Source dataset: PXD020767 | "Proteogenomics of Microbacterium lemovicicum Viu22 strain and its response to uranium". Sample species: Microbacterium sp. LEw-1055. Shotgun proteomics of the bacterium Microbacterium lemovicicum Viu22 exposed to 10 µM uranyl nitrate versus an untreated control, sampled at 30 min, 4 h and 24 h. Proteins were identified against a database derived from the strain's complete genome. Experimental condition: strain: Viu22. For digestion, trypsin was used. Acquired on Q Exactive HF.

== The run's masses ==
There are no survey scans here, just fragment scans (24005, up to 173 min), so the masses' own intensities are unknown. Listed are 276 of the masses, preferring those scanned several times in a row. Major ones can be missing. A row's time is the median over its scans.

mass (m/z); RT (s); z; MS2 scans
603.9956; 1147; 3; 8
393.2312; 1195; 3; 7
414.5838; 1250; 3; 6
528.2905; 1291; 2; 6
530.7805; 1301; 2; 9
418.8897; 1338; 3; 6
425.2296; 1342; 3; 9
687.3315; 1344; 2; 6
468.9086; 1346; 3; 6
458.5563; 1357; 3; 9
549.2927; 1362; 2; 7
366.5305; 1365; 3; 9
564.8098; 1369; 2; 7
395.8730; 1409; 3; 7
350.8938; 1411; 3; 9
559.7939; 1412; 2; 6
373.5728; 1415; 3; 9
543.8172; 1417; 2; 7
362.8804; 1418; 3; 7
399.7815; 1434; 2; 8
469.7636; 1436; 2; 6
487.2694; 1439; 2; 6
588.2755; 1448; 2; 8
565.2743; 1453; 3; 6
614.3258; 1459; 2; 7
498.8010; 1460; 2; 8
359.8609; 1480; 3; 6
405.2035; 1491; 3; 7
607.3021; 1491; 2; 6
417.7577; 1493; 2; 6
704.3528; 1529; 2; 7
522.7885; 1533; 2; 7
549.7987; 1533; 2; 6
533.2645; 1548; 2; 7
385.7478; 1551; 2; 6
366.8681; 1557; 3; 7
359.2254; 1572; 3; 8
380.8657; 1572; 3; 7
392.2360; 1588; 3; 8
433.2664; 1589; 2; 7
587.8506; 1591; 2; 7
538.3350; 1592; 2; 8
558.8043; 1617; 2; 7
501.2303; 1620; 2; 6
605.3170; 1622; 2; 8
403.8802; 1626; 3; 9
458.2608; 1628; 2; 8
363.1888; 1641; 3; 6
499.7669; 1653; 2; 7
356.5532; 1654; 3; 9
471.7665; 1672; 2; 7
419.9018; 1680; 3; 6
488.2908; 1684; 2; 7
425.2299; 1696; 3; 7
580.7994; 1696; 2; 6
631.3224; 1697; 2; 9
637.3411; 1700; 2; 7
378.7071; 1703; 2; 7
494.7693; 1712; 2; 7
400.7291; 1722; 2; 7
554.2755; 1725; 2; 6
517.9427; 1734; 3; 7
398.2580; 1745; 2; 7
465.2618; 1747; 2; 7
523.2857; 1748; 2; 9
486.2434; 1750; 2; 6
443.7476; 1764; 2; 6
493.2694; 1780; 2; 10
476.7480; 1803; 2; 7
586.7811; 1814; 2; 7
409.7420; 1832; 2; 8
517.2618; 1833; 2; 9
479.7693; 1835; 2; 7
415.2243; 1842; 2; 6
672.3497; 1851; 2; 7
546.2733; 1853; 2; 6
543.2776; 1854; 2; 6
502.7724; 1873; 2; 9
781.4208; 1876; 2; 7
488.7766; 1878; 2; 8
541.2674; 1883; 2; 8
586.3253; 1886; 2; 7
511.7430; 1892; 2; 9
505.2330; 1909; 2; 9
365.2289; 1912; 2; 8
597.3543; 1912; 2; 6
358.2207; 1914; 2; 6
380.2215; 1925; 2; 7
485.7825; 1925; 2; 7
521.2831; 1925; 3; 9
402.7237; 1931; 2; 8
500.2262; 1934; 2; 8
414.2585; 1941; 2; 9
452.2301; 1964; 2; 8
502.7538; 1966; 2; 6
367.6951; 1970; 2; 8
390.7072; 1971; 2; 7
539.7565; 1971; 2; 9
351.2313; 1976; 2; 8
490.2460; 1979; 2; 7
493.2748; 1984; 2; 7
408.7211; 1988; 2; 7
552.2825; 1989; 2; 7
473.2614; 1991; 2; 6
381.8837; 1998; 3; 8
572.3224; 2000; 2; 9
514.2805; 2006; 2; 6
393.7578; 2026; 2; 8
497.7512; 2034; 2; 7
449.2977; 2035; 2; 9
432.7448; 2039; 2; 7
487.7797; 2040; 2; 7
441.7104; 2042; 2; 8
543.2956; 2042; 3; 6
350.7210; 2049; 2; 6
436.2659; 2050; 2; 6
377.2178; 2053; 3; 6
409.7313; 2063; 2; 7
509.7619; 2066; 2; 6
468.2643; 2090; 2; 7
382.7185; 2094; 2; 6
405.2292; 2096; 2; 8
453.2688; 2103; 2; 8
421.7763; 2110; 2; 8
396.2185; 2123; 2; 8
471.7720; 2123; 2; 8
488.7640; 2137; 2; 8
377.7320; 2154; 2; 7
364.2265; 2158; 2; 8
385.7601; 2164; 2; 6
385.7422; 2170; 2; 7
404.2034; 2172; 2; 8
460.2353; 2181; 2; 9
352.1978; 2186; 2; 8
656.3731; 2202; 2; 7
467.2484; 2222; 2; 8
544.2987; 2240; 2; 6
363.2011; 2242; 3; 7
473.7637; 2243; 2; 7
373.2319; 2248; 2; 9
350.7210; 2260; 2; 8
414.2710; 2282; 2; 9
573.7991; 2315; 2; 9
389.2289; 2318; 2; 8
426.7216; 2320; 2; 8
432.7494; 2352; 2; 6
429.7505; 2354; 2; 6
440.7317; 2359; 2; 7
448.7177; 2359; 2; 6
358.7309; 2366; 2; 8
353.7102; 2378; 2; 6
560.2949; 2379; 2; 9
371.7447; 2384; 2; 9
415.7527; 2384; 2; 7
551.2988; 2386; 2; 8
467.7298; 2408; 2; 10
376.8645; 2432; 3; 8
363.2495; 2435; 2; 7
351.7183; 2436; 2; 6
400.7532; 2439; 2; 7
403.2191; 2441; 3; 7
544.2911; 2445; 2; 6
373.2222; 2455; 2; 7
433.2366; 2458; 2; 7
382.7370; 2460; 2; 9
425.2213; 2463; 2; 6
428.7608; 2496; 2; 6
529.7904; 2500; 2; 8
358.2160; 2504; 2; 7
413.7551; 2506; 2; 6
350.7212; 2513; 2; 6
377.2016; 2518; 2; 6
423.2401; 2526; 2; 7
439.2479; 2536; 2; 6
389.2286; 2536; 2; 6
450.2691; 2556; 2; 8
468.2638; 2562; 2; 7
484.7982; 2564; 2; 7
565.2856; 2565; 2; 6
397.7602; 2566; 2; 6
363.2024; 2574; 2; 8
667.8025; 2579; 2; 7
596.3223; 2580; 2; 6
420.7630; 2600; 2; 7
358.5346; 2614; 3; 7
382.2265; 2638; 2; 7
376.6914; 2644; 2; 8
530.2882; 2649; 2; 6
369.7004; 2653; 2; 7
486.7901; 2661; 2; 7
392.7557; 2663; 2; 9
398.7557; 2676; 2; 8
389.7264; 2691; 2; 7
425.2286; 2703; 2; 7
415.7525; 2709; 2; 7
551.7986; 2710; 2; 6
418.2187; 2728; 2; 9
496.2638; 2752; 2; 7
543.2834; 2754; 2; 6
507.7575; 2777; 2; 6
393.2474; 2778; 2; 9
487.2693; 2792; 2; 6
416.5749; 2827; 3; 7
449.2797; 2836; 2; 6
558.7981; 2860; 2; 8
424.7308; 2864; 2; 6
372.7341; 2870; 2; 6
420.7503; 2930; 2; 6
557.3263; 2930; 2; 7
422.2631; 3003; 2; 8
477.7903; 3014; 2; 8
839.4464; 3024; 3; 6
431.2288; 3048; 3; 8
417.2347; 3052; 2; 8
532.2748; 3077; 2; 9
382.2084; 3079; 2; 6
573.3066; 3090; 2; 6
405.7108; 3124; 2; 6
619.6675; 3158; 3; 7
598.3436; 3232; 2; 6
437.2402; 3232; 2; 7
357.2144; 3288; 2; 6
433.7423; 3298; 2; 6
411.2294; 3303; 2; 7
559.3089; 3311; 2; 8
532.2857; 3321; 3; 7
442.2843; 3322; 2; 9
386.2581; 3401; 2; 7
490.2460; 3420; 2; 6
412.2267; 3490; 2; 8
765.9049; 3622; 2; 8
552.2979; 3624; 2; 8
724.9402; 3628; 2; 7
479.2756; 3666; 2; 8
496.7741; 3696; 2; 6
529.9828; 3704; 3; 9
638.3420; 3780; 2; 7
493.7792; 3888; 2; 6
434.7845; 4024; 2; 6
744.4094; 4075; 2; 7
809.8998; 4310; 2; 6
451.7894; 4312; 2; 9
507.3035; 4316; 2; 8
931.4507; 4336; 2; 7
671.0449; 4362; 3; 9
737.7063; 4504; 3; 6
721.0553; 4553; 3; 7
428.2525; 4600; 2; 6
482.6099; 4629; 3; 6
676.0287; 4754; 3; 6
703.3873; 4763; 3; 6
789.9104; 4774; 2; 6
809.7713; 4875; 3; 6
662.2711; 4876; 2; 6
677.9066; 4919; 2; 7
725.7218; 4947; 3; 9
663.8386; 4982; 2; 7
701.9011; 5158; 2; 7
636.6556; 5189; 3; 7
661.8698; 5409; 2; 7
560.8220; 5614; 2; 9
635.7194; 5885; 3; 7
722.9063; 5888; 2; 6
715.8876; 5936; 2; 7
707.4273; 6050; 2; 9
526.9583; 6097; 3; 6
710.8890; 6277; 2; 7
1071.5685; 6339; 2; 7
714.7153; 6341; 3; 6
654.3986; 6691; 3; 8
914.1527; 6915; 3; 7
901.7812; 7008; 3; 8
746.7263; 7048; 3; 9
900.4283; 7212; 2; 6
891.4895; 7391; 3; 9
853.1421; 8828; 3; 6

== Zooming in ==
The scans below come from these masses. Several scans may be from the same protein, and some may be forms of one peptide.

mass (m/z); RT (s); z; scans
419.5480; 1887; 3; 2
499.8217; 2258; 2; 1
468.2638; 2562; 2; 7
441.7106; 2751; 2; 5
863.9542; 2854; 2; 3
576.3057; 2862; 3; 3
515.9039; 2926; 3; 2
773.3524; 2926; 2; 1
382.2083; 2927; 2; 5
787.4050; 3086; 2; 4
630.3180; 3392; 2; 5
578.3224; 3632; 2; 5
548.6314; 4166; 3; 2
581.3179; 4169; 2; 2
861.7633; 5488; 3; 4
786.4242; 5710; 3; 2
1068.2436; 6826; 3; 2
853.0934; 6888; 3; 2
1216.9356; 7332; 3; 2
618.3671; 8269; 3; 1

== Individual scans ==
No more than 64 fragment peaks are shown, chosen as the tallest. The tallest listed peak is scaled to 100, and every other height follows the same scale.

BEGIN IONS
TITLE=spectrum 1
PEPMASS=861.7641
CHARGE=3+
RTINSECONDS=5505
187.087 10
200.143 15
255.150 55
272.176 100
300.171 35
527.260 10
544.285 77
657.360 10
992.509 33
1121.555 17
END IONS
Assignment: WIAASLGYDEDKIEFTSIPSANR (prob. 0.60)
Ion assignments:
a2	272.18
b2	300.17
y5-NH3	527.26
y5	544.29
y6	657.36
y9	992.51
y10	1121.56

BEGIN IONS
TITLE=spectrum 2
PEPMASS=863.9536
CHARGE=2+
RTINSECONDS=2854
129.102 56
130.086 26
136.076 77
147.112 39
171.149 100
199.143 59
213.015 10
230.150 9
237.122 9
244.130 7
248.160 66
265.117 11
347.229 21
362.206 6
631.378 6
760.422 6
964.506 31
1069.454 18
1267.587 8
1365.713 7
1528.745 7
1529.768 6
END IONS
Assignment: VVYTGDKGFEGNIVTK (prob. 0.99)
Ion assignments:
y1-H2O	129.10
y1-NH3	130.09
imm Y	136.08
y1	147.11
a2	171.15
b2	199.14
y2-H2O	230.15
YT-CO internal	237.12
DK internal	244.13
y2	248.16
YT internal	265.12
y3	347.23
b3	362.21
y6	631.38
y7	760.42
y9	964.51
b12	1267.59
y13	1365.71
y14	1528.75

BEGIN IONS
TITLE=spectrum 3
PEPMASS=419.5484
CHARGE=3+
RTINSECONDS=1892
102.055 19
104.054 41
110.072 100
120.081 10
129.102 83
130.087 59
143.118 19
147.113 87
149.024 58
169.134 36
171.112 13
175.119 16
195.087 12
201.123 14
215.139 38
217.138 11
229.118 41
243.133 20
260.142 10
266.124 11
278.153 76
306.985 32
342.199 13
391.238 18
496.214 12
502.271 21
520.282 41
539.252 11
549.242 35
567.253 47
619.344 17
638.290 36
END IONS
Assignment: AGHTEAAVELMK (prob. 0.99)
Ion assignments:
imm E	102.06
imm M	104.05
imm H	110.07
y1-H2O	129.10
y1-NH3	130.09
AV-CO internal	143.12
y1	147.11
AV internal	171.11
GH internal	195.09
VE-CO internal	201.12
EL-CO internal	215.14
VE internal	229.12
EL internal	243.13
y2-H2O	260.14
b3	266.12
y2	278.15
y3	391.24
b5	496.21
y4-H2O	502.27
y4	520.28
b6-H2O	549.24
b6	567.25
y5	619.34
b7	638.29

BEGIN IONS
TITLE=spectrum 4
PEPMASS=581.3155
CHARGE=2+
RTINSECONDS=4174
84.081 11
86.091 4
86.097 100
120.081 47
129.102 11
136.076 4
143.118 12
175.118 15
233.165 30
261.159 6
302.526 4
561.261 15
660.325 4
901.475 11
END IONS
Assignment: LFAGLVGEAER (prob. 0.90)
Ion assignments:
imm L/I	86.10
imm F	120.08
y1	175.12
a2	233.17
b2	261.16
y5	561.26
y6	660.33
y9	901.48

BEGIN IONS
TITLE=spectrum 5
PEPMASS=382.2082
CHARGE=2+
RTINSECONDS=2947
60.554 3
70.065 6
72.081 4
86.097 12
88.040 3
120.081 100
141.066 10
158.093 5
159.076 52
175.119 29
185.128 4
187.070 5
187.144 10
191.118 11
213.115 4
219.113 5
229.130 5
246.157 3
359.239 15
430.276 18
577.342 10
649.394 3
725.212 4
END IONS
Assignment: DAFALAR (prob. 0.99)
Protein: 1,4-alpha-glucan branching protein GlgB (glgB, A0ACD4B1G8, Microbacterium maritypicum)
Ion assignments:
imm L/I	86.10
a1	88.04
imm F	120.08
y1-NH3	158.09
a2	159.08
y1	175.12
AL internal	185.13
b2	187.07
AF-CO internal	191.12
AF internal	219.11
y2-NH3	229.13
y2	246.16
y3	359.24
y4	430.28
y5	577.34

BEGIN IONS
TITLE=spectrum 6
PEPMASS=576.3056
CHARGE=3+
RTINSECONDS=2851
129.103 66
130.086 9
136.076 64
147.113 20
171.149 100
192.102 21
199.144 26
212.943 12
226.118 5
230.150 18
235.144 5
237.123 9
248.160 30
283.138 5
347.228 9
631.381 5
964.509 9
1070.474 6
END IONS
The same neutral mass as scan 2, at another charge and at about the same time. Recurring here: that scan's b2, y1, y2, y3, y6 and y9.
Assignment: VVYTGDKGFEGNIVTK (prob. 0.90)
Ion assignments:
y1-H2O	129.10
y1-NH3	130.09
imm Y	136.08
y1	147.11
a2	171.15
b2	199.14
y2-H2O	230.15
y2	248.16
y3	347.23
y6	631.38
y9	964.51

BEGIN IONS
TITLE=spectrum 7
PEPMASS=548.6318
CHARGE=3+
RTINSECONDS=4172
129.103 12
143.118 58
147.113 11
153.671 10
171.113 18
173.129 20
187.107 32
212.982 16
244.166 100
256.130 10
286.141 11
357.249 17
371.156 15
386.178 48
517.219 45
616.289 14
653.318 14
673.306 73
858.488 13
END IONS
Assignment: GRGDMVGLDSSVILPK (prob. 0.99)
Protein: Glycine--tRNA ligase (glyQS, A0A2T7WX27, Microbacterium testaceum)
Ion assignments:
y1-H2O	129.10
GL-CO internal	143.12
y1	147.11
GL internal	171.11
SV internal	187.11
y2	244.17
GLD internal	286.14
y3	357.25
b4	386.18
b5	517.22
b6	616.29
b7	673.31
y8	858.49

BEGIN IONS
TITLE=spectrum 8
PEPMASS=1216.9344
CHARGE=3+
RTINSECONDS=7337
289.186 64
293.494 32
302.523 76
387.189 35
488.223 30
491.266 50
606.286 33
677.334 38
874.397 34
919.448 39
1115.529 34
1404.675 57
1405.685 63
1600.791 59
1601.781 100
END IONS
Assignment: LVIGTDATYAPNEFKDAAGNPVGWEIELADAMAAK (prob. 0.60)
Ion assignments:
y3	289.19
y8-NH3^2	387.19
y5	491.27
y6	606.29
y7	677.33
y9	919.45
y13	1404.68
y13 isotope	1405.69
y15	1600.79
y15 isotope	1601.78

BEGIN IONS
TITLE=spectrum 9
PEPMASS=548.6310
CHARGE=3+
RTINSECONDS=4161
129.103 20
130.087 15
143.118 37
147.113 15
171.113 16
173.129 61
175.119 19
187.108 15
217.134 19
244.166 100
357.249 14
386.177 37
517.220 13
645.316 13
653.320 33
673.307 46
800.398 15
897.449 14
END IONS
Same precursor as scan 7 and at about the same time. Recurring here: scan 7's b4, b5, b7, y1, y2 and y3.
Assignment: GRGDMVGLDSSVILPK (prob. 0.90)
Protein: Glycine--tRNA ligase (glyQS, A0A2T7WX27, Microbacterium testaceum)
Ion assignments:
y1-H2O	129.10
y1-NH3	130.09
GL-CO internal	143.12
y1	147.11
GL internal	171.11
SV internal	187.11
y2	244.17
y3	357.25
b4	386.18
b5	517.22
a7	645.32
b7	673.31

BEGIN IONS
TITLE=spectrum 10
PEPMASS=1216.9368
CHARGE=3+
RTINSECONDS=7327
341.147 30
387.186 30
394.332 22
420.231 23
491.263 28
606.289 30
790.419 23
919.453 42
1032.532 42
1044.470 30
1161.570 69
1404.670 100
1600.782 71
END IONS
Assignment: LVIGTDATYAPNEFKDAAGNPVGWEIELADAMAAK (prob. 0.90)
Ion assignments:
IGTD internal	387.19
y4	420.23
y5	491.26
y6	606.29
y8	790.42
y9	919.45
y10	1032.53
y11	1161.57
y13	1404.67
y15	1600.78

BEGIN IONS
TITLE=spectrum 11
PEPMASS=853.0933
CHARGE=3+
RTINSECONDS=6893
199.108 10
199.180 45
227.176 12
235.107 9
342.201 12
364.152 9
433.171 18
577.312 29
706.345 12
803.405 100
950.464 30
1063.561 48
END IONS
Assignment: LIDFTPGYDTNSAVLFPETVAMR (prob. 0.90)
Protein: Uncharacterized protein (NS220_03580, A0A147F010, Microbacterium testaceum)
Ion assignments:
TP internal	199.11
a2	199.18
b2	227.18
b3	342.20
DFT internal	364.15
PGYD internal	433.17
y5	577.31
y6	706.35
y7	803.41
y8	950.46
y9	1063.56

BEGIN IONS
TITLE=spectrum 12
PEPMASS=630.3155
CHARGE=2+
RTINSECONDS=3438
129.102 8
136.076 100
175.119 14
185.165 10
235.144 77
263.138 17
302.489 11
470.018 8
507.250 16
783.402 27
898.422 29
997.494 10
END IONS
Assignment: VYVDYLSASSR (prob. 0.99)
Ion assignments:
imm Y	136.08
y1	175.12
a2	235.14
b2	263.14
y5	507.25
y7	783.40
y8	898.42
y9	997.49

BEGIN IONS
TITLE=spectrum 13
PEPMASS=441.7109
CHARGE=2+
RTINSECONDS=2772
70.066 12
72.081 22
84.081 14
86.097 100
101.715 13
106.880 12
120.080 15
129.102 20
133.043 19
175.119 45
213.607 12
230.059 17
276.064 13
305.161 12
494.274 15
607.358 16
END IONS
Assignment: C[+57.0215]DLTAFR (prob. 0.98)
Protein: Uncharacterized protein (NS220_03580, A0A147F010, Microbacterium testaceum)
Ion assignments:
imm L/I	86.10
imm F	120.08
a1	133.04
y1	175.12
b2	276.06
y2-NH3	305.16
y4	494.27
y5	607.36

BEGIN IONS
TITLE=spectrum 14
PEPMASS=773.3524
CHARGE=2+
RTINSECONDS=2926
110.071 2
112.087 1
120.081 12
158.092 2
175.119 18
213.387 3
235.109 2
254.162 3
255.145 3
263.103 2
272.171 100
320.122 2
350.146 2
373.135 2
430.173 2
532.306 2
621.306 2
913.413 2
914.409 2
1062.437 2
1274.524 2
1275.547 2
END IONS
Assignment: FDGEALYEHPDPR (prob. 0.99)
Protein: a variant or close relative of 1,4-alpha-glucan branching protein GlgB (glgB, A0ACD4B1G8, Microbacterium maritypicum)
Ion assignments:
imm H	110.07
imm R-NH3	112.09
imm F	120.08
y1-NH3	158.09
y1	175.12
a2	235.11
y2-H2O	254.16
y2-NH3	255.15
b2	263.10
y2	272.17
b3	320.12
HPD internal	350.15
DGEA internal	373.14
YEH internal	430.17
y5	621.31
y7	913.41
y7 isotope	914.41
b9	1062.44
b11	1274.52

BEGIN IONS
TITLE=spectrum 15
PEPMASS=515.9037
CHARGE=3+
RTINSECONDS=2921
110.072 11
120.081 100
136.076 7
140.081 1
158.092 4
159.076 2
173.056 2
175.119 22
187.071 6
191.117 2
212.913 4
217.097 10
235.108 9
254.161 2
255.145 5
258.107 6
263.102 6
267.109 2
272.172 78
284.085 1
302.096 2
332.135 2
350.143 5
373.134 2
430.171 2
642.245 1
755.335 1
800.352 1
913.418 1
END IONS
Same neutral mass as scan 14, at another charge and at about the same time. Recurring here: that scan's b2, y1, y2 and y7.
Assignment: FDGEALYEHPDPR (prob. 0.90)
Protein: a variant or close relative of 1,4-alpha-glucan branching protein GlgB (glgB, A0ACD4B1G8, Microbacterium maritypicum)
Ion assignments:
imm H	110.07
imm F	120.08
imm Y	136.08
y1-NH3	158.09
GE-CO internal	159.08
DG internal	173.06
y1	175.12
GE internal	187.07
a2	235.11
y2-H2O	254.16
y2-NH3	255.15
GEA internal	258.11
b2	263.10
EH internal	267.11
y2	272.17
DGE-H2O internal	284.09
DGE internal	302.10
HPD internal	350.14
DGEA internal	373.13
YEH internal	430.17
y7	913.42

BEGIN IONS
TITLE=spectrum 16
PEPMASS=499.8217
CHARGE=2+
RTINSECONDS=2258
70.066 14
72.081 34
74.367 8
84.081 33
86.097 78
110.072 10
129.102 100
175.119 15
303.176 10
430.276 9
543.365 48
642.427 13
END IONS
Assignment: LDKVIALAR (prob. 0.99)
Protein: Glycine--tRNA ligase (glyQS, A0A2T7WX27, Microbacterium testaceum)
Ion assignments:
imm V	72.08
imm K-NH3	84.08
imm L/I	86.10
y1	175.12
y4	430.28
y5	543.37
y6	642.43

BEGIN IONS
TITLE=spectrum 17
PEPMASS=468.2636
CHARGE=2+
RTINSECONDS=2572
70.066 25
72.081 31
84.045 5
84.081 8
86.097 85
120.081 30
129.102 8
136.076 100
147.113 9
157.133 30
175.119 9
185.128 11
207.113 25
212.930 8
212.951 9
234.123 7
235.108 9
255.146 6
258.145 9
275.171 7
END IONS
Assignment: YAIALEQK (prob. 0.40)
Ion assignments:
imm E-H2O	84.05
imm K-NH3	84.08
imm L/I	86.10
y1-H2O	129.10
imm Y	136.08
y1	147.11
AI-CO internal	157.13
AI internal	185.13
a2	207.11
b2	235.11
y2-NH3	258.15
y2	275.17

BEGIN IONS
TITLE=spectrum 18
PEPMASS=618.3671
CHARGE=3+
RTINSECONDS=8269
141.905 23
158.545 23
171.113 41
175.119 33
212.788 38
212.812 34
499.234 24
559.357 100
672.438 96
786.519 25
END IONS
Assignment: AVVGQDGAVTGLLIALLSR (prob. 0.60)
Ion assignments:
b2	171.11
y1	175.12
y5	559.36
y6	672.44

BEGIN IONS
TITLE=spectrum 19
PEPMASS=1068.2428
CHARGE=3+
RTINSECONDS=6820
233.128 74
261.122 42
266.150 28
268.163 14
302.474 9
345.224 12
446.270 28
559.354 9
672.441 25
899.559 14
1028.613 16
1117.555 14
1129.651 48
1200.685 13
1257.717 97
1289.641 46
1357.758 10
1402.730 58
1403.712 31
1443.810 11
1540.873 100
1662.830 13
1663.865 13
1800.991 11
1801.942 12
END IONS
Assignment: ITAPDGLHGANIELPYPSVGATEQVLLTAVR (prob. 0.90)
Ion assignments:
PY-CO internal	233.13
PY internal	261.12
b3-H2O	268.16
y3	345.22
y4	446.27
y5	559.35
y6	672.44
y8	899.56
y9	1028.61
y10	1129.65
y11	1200.69
y12	1257.72
b13	1289.64
b14	1402.73
y14	1443.81
y15	1540.87
b16	1662.83
y17	1800.99

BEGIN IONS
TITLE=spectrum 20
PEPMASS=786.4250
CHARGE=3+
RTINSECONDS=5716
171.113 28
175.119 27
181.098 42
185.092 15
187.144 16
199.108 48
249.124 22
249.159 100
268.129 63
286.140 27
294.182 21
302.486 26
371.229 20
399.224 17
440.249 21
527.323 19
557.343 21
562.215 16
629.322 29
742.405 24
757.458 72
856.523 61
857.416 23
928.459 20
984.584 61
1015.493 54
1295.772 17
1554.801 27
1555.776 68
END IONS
Assignment: IYPSTIKPLTDISADLMSHVR (prob. 0.90)
Ion assignments:
y1	175.12
a2	249.16
PST-H2O internal	268.13
PST internal	286.14
PSTI internal	399.22
PSTIK internal	527.32
y5	629.32
y6	742.41
y7	857.42
y8	928.46
y9	1015.49
y14	1554.80

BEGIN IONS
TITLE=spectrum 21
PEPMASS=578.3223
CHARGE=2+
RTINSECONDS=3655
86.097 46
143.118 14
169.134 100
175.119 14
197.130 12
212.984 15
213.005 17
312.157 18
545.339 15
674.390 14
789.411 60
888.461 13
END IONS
Assignment: VAPVDELVSAR (prob. 0.99)
Ion assignments:
imm L/I	86.10
a2	143.12
PV-CO internal	169.13
y1	175.12
PV internal	197.13
PVD internal	312.16
y5	545.34
y6	674.39
y7	789.41
y8	888.46

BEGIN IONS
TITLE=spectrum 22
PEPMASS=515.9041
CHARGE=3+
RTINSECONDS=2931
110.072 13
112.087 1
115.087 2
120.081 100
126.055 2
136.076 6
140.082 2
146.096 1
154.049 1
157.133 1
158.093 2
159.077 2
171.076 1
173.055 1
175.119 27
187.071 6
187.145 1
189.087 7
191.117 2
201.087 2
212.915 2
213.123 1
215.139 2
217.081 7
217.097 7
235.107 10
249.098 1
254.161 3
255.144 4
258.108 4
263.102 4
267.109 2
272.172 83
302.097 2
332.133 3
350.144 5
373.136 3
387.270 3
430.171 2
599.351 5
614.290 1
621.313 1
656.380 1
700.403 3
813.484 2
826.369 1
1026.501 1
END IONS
Same neutral mass as scan 14, at another charge and at about the same time. Shared peaks include scan 14's b2, y1, y2 and y5.
Assignment: FDGEALYEHPDPR (prob. 0.90)
Protein: a variant or close relative of 1,4-alpha-glucan branching protein GlgB (glgB, A0ACD4B1G8, Microbacterium maritypicum)
Ion assignments:
imm H	110.07
imm R-NH3	112.09
imm F	120.08
imm Y	136.08
y1-NH3	158.09
GE-CO internal	159.08
DG internal	173.06
y1	175.12
GE internal	187.07
EA internal	201.09
a2	235.11
EH-H2O internal	249.10
y2-H2O	254.16
y2-NH3	255.14
GEA internal	258.11
b2	263.10
EH internal	267.11
y2	272.17
DGE internal	302.10
HPD internal	350.14
DGEA internal	373.14
YEH internal	430.17
y5	621.31
y8	1026.50
Further peaks fit a co-eluting peptide: SEITPDLVR, 2+, precursor 515.28. Ions: b2 217.08, y3 387.27, y5 599.35, y6 700.40, y7 813.48

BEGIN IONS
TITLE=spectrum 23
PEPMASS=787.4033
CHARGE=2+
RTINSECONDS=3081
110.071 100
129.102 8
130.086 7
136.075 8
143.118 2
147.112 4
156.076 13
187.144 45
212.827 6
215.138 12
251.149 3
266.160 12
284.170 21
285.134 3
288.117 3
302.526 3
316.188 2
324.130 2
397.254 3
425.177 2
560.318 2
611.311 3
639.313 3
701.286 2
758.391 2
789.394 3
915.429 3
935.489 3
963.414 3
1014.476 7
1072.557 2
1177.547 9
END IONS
Assignment: TLTGEHFEVYLHK (prob. 0.99)
Ion assignments:
imm H	110.07
y1-H2O	129.10
y1-NH3	130.09
imm Y	136.08
y1	147.11
a2	187.14
b2	215.14
LH internal	251.15
y2-H2O	266.16
y2	284.17
HF internal	285.13
TGE internal	288.12
b3	316.19
GEH internal	324.13
y3	397.25
TGEH internal	425.18
y4	560.32
a6	611.31
b6	639.31
b8	915.43
y7	935.49
b9	1014.48
y8	1072.56
b10	1177.55

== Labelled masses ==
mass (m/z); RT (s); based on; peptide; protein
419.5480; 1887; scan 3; AGHTEAAVELMK; -
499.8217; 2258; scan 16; LDKVIALAR; glyQS
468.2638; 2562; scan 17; YAIALEQK (only a guess); -
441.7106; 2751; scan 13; C[+57.0215]DLTAFR; Uncharacterized protein (A0A147F010)
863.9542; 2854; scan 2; VVYTGDKGFEGNIVTK; -
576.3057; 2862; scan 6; VVYTGDKGFEGNIVTK; -
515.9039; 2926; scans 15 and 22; FDGEALYEHPDPR; a variant or close relative of glgB
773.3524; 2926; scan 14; FDGEALYEHPDPR; a variant or close relative of glgB
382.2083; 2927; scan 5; DAFALAR; glgB
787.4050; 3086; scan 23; TLTGEHFEVYLHK; -
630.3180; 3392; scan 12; VYVDYLSASSR; -
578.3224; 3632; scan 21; VAPVDELVSAR; -
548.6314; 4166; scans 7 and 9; GRGDMVGLDSSVILPK; glyQS
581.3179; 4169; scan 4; LFAGLVGEAER; -
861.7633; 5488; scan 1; WIAASLGYDEDKIEFTSIPSANR (uncertain); -
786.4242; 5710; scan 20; IYPSTIKPLTDISADLMSHVR; -
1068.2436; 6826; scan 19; ITAPDGLHGANIELPYPSVGATEQVLLTAVR; -
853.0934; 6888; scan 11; LIDFTPGYDTNSAVLFPETVAMR; Uncharacterized protein (A0A147F010)
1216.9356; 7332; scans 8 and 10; LVIGTDATYAPNEFKDAAGNPVGWEIELADAMAAK; -
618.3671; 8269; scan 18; AVVGQDGAVTGLLIALLSR (uncertain); -

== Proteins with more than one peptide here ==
- Scans 5, 14, 15 and 22: 2 peptides of 1,4-alpha-glucan branching protein GlgB (glgB, A0ACD4B1G8, Microbacterium maritypicum) or of its close relatives.
- Scans 7, 9 and 16: 2 peptides of Glycine--tRNA ligase (glyQS, A0A2T7WX27, Microbacterium testaceum). These scans cover residues 7-15 and 58-73 of its 462 residues.
- Scans 11 and 13: 2 peptides of Uncharacterized protein (NS220_03580, A0A147F010, Microbacterium testaceum). These scans cover residues 165-187 and 278-284 of its 465 residues.